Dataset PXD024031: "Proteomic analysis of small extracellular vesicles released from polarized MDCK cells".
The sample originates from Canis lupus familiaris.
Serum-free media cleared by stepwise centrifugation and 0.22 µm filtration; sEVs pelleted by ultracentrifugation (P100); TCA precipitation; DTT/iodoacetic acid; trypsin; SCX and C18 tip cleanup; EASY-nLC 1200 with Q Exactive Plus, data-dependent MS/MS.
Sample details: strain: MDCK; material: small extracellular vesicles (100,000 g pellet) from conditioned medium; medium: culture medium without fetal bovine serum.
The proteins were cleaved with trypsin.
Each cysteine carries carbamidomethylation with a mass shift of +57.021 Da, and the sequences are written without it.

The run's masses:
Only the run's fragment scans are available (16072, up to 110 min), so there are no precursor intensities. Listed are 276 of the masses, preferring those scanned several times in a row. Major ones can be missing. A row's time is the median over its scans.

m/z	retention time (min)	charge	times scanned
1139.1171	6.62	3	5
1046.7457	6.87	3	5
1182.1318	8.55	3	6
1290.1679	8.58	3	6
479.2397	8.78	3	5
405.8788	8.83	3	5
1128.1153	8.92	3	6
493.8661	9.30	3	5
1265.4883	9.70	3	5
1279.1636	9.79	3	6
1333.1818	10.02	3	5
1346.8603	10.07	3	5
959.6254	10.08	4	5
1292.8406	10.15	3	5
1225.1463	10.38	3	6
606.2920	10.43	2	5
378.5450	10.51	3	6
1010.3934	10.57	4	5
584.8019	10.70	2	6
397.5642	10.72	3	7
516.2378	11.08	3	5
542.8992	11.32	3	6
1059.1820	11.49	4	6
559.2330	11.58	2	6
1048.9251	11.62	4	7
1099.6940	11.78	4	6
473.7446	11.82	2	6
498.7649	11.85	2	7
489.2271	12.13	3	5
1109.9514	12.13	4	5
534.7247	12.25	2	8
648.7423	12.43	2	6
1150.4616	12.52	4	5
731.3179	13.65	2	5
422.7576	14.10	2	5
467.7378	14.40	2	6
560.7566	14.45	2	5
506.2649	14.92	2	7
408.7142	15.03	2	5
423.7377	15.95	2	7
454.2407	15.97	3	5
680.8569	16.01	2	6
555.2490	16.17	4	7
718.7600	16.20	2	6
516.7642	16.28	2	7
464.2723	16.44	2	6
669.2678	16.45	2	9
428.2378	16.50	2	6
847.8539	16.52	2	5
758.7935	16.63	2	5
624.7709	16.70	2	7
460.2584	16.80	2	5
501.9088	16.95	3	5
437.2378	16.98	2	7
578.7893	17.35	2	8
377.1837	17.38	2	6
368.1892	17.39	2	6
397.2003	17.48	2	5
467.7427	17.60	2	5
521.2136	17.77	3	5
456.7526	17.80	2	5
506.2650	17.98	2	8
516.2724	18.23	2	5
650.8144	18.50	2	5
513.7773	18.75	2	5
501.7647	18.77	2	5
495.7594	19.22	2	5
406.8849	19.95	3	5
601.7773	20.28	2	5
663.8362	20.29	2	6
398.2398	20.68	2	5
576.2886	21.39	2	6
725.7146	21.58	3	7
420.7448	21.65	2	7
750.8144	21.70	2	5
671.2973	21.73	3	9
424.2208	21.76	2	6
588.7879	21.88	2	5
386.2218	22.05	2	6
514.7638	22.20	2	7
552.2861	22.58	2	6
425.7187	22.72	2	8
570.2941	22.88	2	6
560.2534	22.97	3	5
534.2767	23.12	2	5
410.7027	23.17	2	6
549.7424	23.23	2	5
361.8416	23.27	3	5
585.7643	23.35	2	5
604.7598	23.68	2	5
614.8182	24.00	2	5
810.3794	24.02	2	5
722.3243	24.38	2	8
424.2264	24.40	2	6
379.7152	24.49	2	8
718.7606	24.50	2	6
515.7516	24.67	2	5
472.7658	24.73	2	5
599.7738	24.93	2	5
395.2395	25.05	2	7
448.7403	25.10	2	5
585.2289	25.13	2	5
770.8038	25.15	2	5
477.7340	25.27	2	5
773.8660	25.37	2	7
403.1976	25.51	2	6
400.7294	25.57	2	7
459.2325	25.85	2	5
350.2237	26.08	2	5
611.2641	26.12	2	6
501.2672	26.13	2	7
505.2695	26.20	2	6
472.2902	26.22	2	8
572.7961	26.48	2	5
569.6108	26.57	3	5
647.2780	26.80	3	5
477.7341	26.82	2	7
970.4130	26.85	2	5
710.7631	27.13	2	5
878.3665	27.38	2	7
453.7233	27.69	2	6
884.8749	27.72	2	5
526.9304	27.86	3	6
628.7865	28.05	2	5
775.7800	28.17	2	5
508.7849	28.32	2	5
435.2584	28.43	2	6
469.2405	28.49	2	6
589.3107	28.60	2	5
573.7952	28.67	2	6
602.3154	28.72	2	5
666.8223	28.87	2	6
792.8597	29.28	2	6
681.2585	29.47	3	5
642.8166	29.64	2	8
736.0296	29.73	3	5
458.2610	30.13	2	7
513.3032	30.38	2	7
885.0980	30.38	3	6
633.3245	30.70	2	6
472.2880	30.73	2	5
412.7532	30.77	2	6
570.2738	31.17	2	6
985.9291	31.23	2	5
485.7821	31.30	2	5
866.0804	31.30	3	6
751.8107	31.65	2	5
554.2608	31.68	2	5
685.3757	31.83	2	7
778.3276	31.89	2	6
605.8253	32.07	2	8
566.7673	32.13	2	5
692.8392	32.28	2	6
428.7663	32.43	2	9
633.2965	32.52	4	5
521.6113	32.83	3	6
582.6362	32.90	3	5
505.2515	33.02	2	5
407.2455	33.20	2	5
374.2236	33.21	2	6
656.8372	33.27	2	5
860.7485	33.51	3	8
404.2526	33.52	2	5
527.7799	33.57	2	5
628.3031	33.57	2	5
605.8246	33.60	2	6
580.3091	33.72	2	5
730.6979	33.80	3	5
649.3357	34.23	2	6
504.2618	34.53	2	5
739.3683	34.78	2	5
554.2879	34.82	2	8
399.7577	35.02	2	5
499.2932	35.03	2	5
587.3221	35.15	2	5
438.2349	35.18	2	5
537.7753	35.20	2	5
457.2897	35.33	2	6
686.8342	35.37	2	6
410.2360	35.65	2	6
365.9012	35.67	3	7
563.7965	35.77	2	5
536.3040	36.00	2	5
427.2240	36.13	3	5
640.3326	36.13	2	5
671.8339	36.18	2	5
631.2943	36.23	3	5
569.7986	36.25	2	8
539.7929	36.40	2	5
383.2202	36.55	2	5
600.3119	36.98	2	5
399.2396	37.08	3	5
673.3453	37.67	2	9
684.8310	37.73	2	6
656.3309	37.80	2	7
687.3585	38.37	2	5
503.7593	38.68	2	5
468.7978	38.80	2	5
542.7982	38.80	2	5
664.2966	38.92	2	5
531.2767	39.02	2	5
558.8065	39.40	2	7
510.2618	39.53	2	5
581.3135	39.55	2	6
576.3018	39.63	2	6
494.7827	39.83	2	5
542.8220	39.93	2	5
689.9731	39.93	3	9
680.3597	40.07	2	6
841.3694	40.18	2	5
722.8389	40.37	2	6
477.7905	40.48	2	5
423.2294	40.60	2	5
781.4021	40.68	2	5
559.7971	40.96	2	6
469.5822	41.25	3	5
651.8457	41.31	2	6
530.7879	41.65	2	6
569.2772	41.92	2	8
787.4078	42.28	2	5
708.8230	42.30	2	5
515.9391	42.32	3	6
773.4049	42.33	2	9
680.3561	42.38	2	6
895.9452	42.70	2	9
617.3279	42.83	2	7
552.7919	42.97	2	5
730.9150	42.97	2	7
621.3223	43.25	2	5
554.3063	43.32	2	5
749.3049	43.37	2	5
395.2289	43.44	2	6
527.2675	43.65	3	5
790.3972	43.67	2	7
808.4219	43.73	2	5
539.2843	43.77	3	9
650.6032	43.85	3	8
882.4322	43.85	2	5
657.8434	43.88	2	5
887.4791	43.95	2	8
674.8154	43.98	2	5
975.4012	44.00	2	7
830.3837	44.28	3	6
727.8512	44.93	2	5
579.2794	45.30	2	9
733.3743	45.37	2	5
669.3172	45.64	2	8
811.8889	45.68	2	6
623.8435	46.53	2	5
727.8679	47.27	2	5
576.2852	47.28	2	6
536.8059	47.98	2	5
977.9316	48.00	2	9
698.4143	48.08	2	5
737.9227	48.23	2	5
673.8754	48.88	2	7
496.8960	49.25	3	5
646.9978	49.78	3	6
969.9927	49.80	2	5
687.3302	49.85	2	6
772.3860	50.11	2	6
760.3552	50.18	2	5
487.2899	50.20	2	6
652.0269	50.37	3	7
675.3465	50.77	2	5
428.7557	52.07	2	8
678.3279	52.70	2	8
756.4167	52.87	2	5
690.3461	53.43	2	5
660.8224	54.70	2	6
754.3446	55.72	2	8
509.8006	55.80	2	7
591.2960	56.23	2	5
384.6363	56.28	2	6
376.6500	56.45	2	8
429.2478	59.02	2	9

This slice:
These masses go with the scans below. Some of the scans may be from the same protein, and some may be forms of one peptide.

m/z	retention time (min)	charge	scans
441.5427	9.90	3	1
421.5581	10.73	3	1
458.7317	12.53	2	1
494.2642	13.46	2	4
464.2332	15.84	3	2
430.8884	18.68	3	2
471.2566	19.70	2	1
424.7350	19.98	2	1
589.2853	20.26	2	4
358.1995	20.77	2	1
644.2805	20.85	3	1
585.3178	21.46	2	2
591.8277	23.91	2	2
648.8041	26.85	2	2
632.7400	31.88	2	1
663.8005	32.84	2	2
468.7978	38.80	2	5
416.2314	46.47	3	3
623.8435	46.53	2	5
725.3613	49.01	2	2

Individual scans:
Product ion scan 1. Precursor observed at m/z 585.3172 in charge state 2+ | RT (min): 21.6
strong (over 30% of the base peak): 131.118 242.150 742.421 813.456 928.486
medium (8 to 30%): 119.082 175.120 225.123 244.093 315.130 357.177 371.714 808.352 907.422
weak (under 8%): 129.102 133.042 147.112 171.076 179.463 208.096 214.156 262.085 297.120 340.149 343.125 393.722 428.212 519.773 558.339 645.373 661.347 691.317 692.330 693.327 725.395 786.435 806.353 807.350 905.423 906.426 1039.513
Fragment annotation: y1+ +R = 175.120; y5+ = 558.339; y7+ +SP = 742.421; y7++ = 371.714; y9+ +GE = 928.486; b2+ +LQ = 242.150; b4+ +GE = 428.212; b7+ +SPL = 725.395; y10-NH3+ = 1039.513; y10-H2O++ = 519.773; b2-NH3+ = 225.123; a2+ = 214.156; internal QGE-H2O = 297.120; internal QGE = 315.130
Candidates:
1. LQGESPLAQAR [fairly high, 95%]
2. LQGEPSLAQAR [very low, 5%]
The order of two neighbouring residues is in doubt.
Source protein: Nuclear receptor interacting protein 2 (NRIP2, A0A8C0TSG9)

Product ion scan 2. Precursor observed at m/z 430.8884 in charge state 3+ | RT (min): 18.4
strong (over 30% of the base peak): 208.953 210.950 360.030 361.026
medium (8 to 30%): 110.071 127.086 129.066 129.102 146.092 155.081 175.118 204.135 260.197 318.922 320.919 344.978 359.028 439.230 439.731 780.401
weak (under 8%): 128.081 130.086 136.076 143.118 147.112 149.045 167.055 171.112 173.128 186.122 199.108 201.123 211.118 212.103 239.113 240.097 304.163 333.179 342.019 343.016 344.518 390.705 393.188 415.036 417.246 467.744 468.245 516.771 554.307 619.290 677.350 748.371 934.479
Fragment annotation: y1+ +R = 175.118; y2+ +E = 304.163; y3+ +L = 417.246; y4+ +H = 554.307; y6+ +PE = 780.401; y6++ = 390.705; y7++ +P = 439.230; y8+ +G = 934.479; y8++ = 467.744; y9+++ +P = 344.518; b2-H2O+ = 239.113; b2-NH3+ = 240.097; b4-H2O+ = 393.188; immonium H = 110.071; y7++ M+1 = 439.731; y8++ M+1 = 468.245
Candidates:
1. QQPGPPEHLER via the M+3 peak [high, 99%]
Source protein: Vasodilator-stimulated phosphoprotein (VASP, P50551)

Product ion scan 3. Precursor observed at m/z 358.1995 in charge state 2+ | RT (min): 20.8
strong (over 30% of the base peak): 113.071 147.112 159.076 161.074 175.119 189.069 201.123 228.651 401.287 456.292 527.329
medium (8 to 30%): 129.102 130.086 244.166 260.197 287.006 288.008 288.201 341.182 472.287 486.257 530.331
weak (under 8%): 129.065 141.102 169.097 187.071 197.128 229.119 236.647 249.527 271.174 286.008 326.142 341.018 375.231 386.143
Fragment annotation: y1+ +R = 175.119; y2+ +L = 288.201; y4+ +PA = 456.292; y4++ = 228.651; y5+ +A = 527.329; b2+ +GM = 189.069; y2-NH3+ = 271.174; a2+ = 161.074; internal AP-CO = 141.102; internal AP = 169.097
Candidates:
1. GMAPALR [fairly high, 95%]
Source protein: Plasminogen activator inhibitor 1 (SERPINE1, A0A8C0SB04)

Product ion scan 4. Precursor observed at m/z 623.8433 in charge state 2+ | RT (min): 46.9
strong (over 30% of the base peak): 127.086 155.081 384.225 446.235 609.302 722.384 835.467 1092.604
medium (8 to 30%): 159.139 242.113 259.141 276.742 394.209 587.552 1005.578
Fragment annotation: y4+ = 446.235; y5+ +Y = 609.302; y6+ +L = 722.384; y7+ +L = 835.467; y9+ +GL = 1005.578; y10+ +S = 1092.604; b2+ +GP = 155.081; b3+ +S = 242.113; b5-H2O+ = 394.209; a2+ = 127.086
Candidates:
1. GPSGLLLYNGQK [high, 99%]
Source protein: Agrin (AGRN, A0A8C0Q319)

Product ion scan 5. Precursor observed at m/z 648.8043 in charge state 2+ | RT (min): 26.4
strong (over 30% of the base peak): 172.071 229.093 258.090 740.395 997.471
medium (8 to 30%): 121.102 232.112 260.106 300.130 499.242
Fragment annotation: y6+ = 740.395; y8+ +PC = 997.471; y8++ = 499.242; b2+ +NG = 172.071; b3+ +G = 229.093; b4+ +A = 300.130; internal PC = 258.090
Candidates:
1. NGGAPCPPLEER [fairly high, 90%]
Source protein: Somatomedin B and thrombospondin type 1 domain containing (SBSPON, A0A8C0MTQ2)

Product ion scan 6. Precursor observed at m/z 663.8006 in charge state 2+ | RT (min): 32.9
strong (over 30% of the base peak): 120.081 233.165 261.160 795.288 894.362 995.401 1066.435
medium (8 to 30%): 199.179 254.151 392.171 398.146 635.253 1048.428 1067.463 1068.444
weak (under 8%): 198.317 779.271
Fragment annotation: y3+ +CGR = 392.171; y5+ +QD = 635.253; y6+ +C = 795.288; y6++ = 398.146; y7+ +V = 894.362; y8+ +T = 995.401; y9+ +A = 1066.435; b2+ +FL = 261.160; y9-H2O+ = 1048.428; a2+ = 233.165; immonium F = 120.081
Candidates:
1. FLATVCQDCGR [high, 99%]
Source protein: Hepsin (HPN, A0A8C0RWI9)

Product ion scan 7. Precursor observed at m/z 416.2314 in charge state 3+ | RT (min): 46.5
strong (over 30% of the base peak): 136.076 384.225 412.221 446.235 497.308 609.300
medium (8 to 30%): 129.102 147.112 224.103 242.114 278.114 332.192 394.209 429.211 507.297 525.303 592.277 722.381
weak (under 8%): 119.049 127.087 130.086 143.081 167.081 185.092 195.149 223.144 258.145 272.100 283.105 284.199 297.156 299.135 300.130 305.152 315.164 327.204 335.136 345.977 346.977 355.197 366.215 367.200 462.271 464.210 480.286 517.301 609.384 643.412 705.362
Same neutral mass as scan 4, at another charge and at about the same time. Shared peaks include scan 4's b3+, y4+, y5+ and y6+.
Fragment annotation: y1+ +K = 147.112; y3+ +GQ = 332.192; y4+ +N = 446.235; y5+ +Y = 609.300; y5++ = 305.152; y6+ +L = 722.381; b3+ +GPS = 242.114; b4+ +G = 299.135; b5+ +L = 412.221; b6+ +L = 525.303; y1-H2O+ = 129.102; y1-NH3+ = 130.086; y2-NH3+ = 258.145; y3-NH3+ = 315.164; y4-NH3+ = 429.211; y5-NH3+ = 592.277; y6-NH3+ = 705.362; b3-H2O+ = 224.103; b5-H2O+ = 394.209; b6-H2O+ = 507.297; a2+ = 127.087; a5+ = 384.225; a6+ = 497.308; internal PS-H2O = 167.081; internal PS = 185.092; internal YN = 278.114; internal GLL = 284.199; internal NGQ = 300.130; internal YNG = 335.136; internal PSGL = 355.197; immonium Y = 136.076
Candidates:
1. GPSGLLLYNGQK [high, 99%]
Source protein: Agrin (AGRN, A0A8C0Q319)

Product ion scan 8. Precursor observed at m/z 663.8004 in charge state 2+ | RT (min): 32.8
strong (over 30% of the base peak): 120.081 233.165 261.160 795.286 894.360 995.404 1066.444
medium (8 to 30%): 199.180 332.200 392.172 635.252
The same precursor as scan 6 and at about the same time. Recurring here: scan 6's b2+, y3+, y5+, y6+, y7+, y8+ and y9+.
Fragment annotation: y3+ +CGR = 392.172; y5+ +QD = 635.252; y6+ +C = 795.286; y7+ +V = 894.360; y8+ +T = 995.404; y9+ +A = 1066.444; b2+ +FL = 261.160; b3+ +A = 332.200; a2+ = 233.165; immonium F = 120.081
Candidates:
1. FLATVCQDCGR [high, 99%]
Source protein: Hepsin (HPN, A0A8C0RWI9)

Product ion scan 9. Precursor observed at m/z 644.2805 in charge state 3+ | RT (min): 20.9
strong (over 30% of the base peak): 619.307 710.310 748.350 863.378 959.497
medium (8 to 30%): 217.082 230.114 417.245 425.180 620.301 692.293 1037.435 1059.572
Fragment annotation: y3+ +LER = 417.245; y5+ +SD = 619.307; y6+ +E = 748.350; y7+ +D = 863.378; y9+ +SS = 1037.435; b2+ +SE = 217.082; b4+ +AH = 425.180; b7+ +PST = 710.310; b7-H2O+ = 692.293
Candidates:
1. SEAHPSTPSSSDESDLER [fairly high, 90%]
Source protein: Vasodilator-stimulated phosphoprotein (VASP, P50551)

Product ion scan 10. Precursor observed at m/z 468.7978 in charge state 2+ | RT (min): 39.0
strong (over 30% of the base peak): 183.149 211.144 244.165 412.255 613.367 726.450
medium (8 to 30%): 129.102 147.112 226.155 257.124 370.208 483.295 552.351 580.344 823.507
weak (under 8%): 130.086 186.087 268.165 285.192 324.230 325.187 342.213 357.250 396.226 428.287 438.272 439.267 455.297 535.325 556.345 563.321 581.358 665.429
Fragment annotation: y1+ +K = 147.112; y2+ +P = 244.165; y3+ +L = 357.250; y4+ +A = 428.287; y5+ +Q = 556.345; y6+ +G = 613.367; y7+ +I = 726.450; y8+ +P = 823.507; y8++ = 412.255; b2+ +LP = 211.144; b3+ +I = 324.230; b6+ +GQA = 580.344; y1-H2O+ = 129.102; y1-NH3+ = 130.086; y2-H2O+ = 226.155; b6-NH3+ = 563.321; a2+ = 183.149; a6+ = 552.351; internal GQ = 186.087; internal GQA = 257.124; internal PIG = 268.165; internal IGQA = 370.208; internal PIGQ = 396.226
Candidates:
1. LPIGQALPK [high, 99%]
Source protein: Agrin (AGRN, A0A8C0Q319)

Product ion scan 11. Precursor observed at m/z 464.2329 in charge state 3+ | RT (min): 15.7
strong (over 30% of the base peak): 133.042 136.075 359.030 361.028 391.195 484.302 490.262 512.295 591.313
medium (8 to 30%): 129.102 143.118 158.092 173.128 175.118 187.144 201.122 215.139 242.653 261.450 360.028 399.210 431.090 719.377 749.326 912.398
Fragment annotation: y1+ +R = 175.118; y3+ +SE = 391.195; y4+ +V = 490.262; y5+ +T = 591.313; y6+ +Q = 719.377; b5+ = 399.210; b6+ +I = 512.295; y1-NH3+ = 158.092; a6+ = 484.302; immonium C(cam) = 133.042
Candidates:
1. GRGGAICQTVSER [high, 99%]
Source protein: Agrin (AGRN, A0A8C0Q319)

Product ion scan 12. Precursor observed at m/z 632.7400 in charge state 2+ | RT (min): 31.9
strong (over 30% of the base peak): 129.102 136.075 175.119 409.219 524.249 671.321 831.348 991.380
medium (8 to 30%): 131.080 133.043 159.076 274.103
Fragment annotation: y1+ +R = 175.119; y3+ +YA = 409.219; y4+ +D = 524.249; y5+ +F = 671.321; y6+ +C = 831.348; y7+ +C = 991.380; b2+ +TG = 159.076; b3+ +D = 274.103; a2+ = 131.080; immonium C(cam) = 133.043; immonium Y = 136.075
Candidates:
1. TGDCCFDYAR [high, 99%]
Source protein: Somatomedin B and thrombospondin type 1 domain containing (SBSPON, A0A8C0MTQ2)

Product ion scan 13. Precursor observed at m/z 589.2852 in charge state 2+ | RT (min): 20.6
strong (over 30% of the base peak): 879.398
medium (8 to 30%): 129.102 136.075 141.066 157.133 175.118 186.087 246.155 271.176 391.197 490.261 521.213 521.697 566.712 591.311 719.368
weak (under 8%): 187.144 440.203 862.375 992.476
Relative to scan 11, this peptide measures about 213.12 Da lighter. Recurring here: that scan's y1+, y3+, y4+, y5+ and y6+. Shifted by that mass: that scan's b5+ to 186.087 (b3+ here).
Fragment annotation: y1+ +R = 175.118; y3+ +SE = 391.197; y4+ +V = 490.261; y5+ +T = 591.311; y6+ +Q = 719.368; y7+ +C = 879.398; y7++ = 440.203; y8+ +I = 992.476; b3+ +GGA = 186.087; y7-NH3+ = 862.375
Candidates:
1. GGAICQTVSER [high, 99%]
Source protein: Agrin (AGRN, A0A8C0Q319)

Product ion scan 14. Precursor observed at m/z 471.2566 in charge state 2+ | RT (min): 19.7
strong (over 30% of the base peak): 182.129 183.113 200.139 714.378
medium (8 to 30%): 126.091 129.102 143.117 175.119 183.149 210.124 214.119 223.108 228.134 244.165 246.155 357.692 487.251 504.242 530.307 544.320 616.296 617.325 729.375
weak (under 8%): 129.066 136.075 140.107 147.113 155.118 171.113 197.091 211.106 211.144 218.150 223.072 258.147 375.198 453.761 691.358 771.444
Fragment annotation: y1+ +R = 175.119; y2+ +A = 246.155; y3+ +E = 375.198; y4+ +E = 504.242; y5+ +I = 617.325; y6+ +P = 714.378; y6++ = 357.692; b2+ +QV = 228.134; b2-H2O+ = 210.124; b2-NH3+ = 211.106; a2+ = 200.139; internal PI-CO = 183.149; internal PI = 211.144
Candidates:
1. QVPIEEAR [high, 99%]
Source protein: small monomeric GTPase (RALB, A0A8C0RZJ2)

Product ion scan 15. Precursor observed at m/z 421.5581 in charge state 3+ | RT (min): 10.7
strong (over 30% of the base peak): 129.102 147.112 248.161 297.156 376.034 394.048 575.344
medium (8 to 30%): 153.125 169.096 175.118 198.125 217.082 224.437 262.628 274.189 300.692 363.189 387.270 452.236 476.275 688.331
Fragment annotation: y1+ +K = 147.112; y2+ +T = 248.161; y3+ +D = 363.189; y4+ +I = 476.275; y5+ +V = 575.344; b7+ = 688.331; y1-H2O+ = 129.102; b3-H2O+ = 297.156; internal DT = 217.082
Candidates:
1. KADGSTQVIDTK [fairly high, 90%]
Source protein: Dihydrolipoyl dehydrogenase, mitochondrial (DLD, P49819)

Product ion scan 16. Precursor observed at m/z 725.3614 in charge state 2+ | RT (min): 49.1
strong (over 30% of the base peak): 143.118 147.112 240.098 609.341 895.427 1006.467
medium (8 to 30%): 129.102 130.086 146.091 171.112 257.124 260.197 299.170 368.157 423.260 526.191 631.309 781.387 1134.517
Fragment annotation: y1+ +K = 147.112; y2+ +L = 260.197; y3+ +Y = 423.260; y4+ +W = 609.341; y6+ +GD = 781.387; y7+ +N = 895.427; b2+ +GL = 171.112; b3+ +Q = 299.170; y1-H2O+ = 129.102; y1-NH3+ = 130.086; y8-NH3+ = 1006.467; y9-NH3+ = 1134.517; y10-H2O++ = 631.309; a2+ = 143.118; internal QQ = 257.124
Candidates:
1. GLQQQNGDWYLK [high, 99%]
Source protein: Ras GTPase-activating-like protein IQGAP1 (IQGAP1, A0A8C0RAA7)

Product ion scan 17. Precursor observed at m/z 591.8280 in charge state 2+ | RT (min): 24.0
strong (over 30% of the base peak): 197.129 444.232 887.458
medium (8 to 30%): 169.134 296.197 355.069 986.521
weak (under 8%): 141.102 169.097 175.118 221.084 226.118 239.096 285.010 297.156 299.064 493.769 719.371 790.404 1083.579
Fragment annotation: y1+ +R = 175.118; y6+ = 719.371; y7+ +A = 790.404; y8+ +P = 887.458; y8++ = 444.232; y9+ +V = 986.521; y9++ = 493.769; y10+ +P = 1083.579; b2+ +VP = 197.129; b3+ +V = 296.197; a2+ = 169.134; internal PA-CO = 141.102; internal PA = 169.097; internal PAQ = 297.156
Candidates:
1. VPVPAQSETVR [high, 99%]
Source protein: Vasodilator-stimulated phosphoprotein (VASP, P50551)

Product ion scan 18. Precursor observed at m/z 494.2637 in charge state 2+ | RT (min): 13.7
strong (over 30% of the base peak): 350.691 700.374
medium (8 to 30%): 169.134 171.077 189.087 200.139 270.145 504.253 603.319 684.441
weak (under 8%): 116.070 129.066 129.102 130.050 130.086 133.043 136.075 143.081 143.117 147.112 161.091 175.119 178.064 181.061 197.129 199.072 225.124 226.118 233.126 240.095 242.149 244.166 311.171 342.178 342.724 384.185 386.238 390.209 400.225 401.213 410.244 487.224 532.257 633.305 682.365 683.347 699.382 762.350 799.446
Fragment annotation: y1+ +R = 175.119; y3+ +TN = 390.209; y4+ +N = 504.253; y5+ +V = 603.319; y6+ +P = 700.374; y6++ = 350.691; y7+ +V = 799.446; y7++ = 400.225; b2+ +ST = 189.087; y4-NH3+ = 487.224; y6-H2O+ = 682.365; y6-NH3+ = 683.347; y6-NH3++ = 342.178; b2-H2O+ = 171.077; b3-H2O+ = 270.145; a2+ = 161.091; internal VP-CO = 169.134; internal VP = 197.129; internal PVN = 311.171
Candidates:
1. STVPVNTNR [high, 99%]
Source protein: Agrin (AGRN, A0A8C0Q319)

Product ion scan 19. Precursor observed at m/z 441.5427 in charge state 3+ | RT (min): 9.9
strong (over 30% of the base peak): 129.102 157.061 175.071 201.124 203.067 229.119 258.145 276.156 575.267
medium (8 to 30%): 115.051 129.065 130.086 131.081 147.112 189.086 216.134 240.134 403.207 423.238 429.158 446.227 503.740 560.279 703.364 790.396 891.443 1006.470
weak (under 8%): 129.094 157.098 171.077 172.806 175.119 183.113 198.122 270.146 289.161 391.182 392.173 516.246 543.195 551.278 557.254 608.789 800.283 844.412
Fragment annotation: y1+ +K = 147.112; y2+ +E = 276.156; y3+ +D = 391.182; y5+ +PS = 575.267; y6+ +K = 703.364; y7+ +S = 790.396; y8+ +T = 891.443; y8++ = 446.227; y9+ +D = 1006.470; y9++ = 503.740; y10++ +L = 560.279; b2+ +SD = 203.067; b8+ = 844.412; y1-H2O+ = 129.102; y1-NH3+ = 130.086; y2-H2O+ = 258.145; y5-H2O+ = 557.254; y10-H2O++ = 551.278; y11-H2O++ = 608.789; a2+ = 175.071; internal TS-H2O = 171.077; internal TS = 189.086; internal DL-CO = 201.124; internal SK = 216.134; internal DL = 229.119
Candidates:
1. SDLDTSKPSDEK via the M+1 peak [high, 99%]
Source protein: Solute carrier family 12 member 2 (SLC12A2, A0A8I3NAD4)

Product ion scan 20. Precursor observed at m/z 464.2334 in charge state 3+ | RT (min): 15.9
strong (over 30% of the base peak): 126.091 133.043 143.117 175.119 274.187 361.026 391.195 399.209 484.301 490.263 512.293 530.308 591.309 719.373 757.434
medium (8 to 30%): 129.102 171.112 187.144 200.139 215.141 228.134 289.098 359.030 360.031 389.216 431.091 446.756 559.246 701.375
The same precursor as scan 11 and at about the same time. The peaks in common include scan 11's b5+, b6+, y1+, y3+, y4+, y5+ and y6+.
Fragment annotation: y1+ +R = 175.119; y3+ +SE = 391.195; y4+ +V = 490.263; y5+ +T = 591.309; y6+ +Q = 719.373; b5+ = 399.209; b6+ +I = 512.293; a6+ = 484.301; immonium C(cam) = 133.043
Candidates:
1. GRGGAICQTVSER [high, 99%]
Source protein: Agrin (AGRN, A0A8C0Q319)

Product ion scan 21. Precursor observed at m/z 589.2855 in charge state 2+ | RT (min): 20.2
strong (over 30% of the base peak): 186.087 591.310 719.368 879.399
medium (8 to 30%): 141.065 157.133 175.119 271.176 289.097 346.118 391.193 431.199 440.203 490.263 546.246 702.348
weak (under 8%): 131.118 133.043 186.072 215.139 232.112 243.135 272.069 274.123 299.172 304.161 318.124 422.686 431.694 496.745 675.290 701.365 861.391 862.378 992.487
Same precursor as scan 13 and at about the same time. The peaks in common include scan 13's y1+, y3+, y4+, y5+, y6+, y7+, y7++ and y8+.
Fragment annotation: y1+ +R = 175.119; y2+ +E = 304.161; y3+ +S = 391.193; y4+ +V = 490.263; y5+ +T = 591.310; y6+ +Q = 719.368; y7+ +C = 879.399; y7++ = 440.203; y8+ +I = 992.487; y8++ = 496.745; b3+ +GGA = 186.087; b4+ +I = 299.172; y6-H2O+ = 701.365; y6-NH3+ = 702.348; y7-H2O+ = 861.391; y7-NH3+ = 862.378; y7-H2O++ = 431.199; y7-NH3++ = 431.694; a4+ = 271.176; internal IC = 274.123; internal CQ = 289.097; immonium C(cam) = 133.043
Candidates:
1. GGAICQTVSER [high, 99%]
Source protein: Agrin (AGRN, A0A8C0Q319)

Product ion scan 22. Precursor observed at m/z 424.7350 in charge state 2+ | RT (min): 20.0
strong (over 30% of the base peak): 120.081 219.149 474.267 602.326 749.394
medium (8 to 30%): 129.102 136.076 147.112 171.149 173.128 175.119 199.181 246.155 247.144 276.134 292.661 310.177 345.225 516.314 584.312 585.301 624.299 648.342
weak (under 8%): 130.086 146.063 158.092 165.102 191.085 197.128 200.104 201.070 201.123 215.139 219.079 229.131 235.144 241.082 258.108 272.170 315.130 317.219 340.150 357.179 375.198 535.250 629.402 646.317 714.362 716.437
Fragment annotation: y1+ +R = 175.119; y2+ +A = 246.155; y3+ +V = 345.225; y4+ +E = 474.267; y5+ +Q = 602.326; y6+ +F = 749.394; b2+ +VF = 247.144; b3+ +Q = 375.198; y1-NH3+ = 158.092; y5-H2O+ = 584.312; y5-H2O++ = 292.661; b2-H2O+ = 229.131; b5-H2O+ = 585.301; a2+ = 219.149; internal QE = 258.108; internal FQ = 276.134; internal QEV = 357.179; immonium F = 120.081
Candidates:
1. VFQEVAR [high, 99%]
Source protein: Plasminogen activator inhibitor 1 (SERPINE1, A0A8C0SB04)

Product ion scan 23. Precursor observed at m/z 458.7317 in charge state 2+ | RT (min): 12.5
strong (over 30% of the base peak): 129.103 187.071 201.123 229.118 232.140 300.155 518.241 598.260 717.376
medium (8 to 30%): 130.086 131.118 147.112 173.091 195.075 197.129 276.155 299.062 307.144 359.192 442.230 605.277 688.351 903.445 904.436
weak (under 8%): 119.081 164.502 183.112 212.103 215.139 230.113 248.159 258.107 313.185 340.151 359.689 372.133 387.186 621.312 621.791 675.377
Fragment annotation: y1+ +K = 147.112; y2+ +C = 307.144; y4+ +PN = 518.241; y6+ +AV = 688.351; b2+ +VE = 229.118; b3+ +A = 300.155; y1-H2O+ = 129.103; y1-NH3+ = 130.086; a2+ = 201.123; internal VP = 197.129; internal PN = 212.103; internal PNC = 372.133
Candidates:
1. VEAVPNCK [high, 99%]
Source protein: Amino acid transporter (SLC1A4, A0A8C0Q4G4)

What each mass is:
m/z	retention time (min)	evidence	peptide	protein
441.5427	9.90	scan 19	SDLDTSKPSDEK via the M+1 peak	SLC12A2
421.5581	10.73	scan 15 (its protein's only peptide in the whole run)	KADGSTQVIDTK	DLD (rests on one peptide)
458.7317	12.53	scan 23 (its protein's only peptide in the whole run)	VEAVPNCK	SLC1A4 (rests on one peptide)
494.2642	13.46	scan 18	STVPVNTNR	AGRN
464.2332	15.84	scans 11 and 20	GRGGAICQTVSER	AGRN
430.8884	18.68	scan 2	QQPGPPEHLER via the M+3 peak	VASP
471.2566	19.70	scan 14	QVPIEEAR	RALB
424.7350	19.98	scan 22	VFQEVAR	SERPINE1
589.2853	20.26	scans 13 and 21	GGAICQTVSER	AGRN
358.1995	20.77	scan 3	GMAPALR	SERPINE1
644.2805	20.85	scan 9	SEAHPSTPSSSDESDLER	VASP
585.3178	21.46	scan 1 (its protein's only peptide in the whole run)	LQGESPLAQAR	NRIP2 (rests on one peptide)
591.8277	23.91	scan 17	VPVPAQSETVR	VASP
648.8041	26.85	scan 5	NGGAPCPPLEER	SBSPON
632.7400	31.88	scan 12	TGDCCFDYAR	SBSPON
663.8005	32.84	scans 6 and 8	FLATVCQDCGR	HPN
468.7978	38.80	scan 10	LPIGQALPK	AGRN
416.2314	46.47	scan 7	GPSGLLLYNGQK	AGRN
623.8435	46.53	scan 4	GPSGLLLYNGQK	AGRN
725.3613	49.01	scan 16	GLQQQNGDWYLK	IQGAP1

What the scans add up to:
- Scans 2, 9 and 17: 3 peptides of Vasodilator-stimulated phosphoprotein (VASP, P50551). These scans cover residues 147-157, 301-311 and 333-350 of its 384 residues.
- Scans 3 and 22: 2 peptides of Plasminogen activator inhibitor 1 (SERPINE1, A0A8C0SB04). These scans cover residues 89-95 and 140-146 of its 449 residues.
- Scans 4, 7, 10, 11, 13, 18, 20 and 21: 5 peptides of Agrin (AGRN, A0A8C0Q319). These scans cover residues 1646-1658, 1700-1711, 1994-2002 and 2050-2058 of its 2096 residues.
- Scans 5 and 12: 2 peptides of Somatomedin B and thrombospondin type 1 domain containing (SBSPON, A0A8C0MTQ2). These scans cover residues 59-68 and 107-118 of its 264 residues.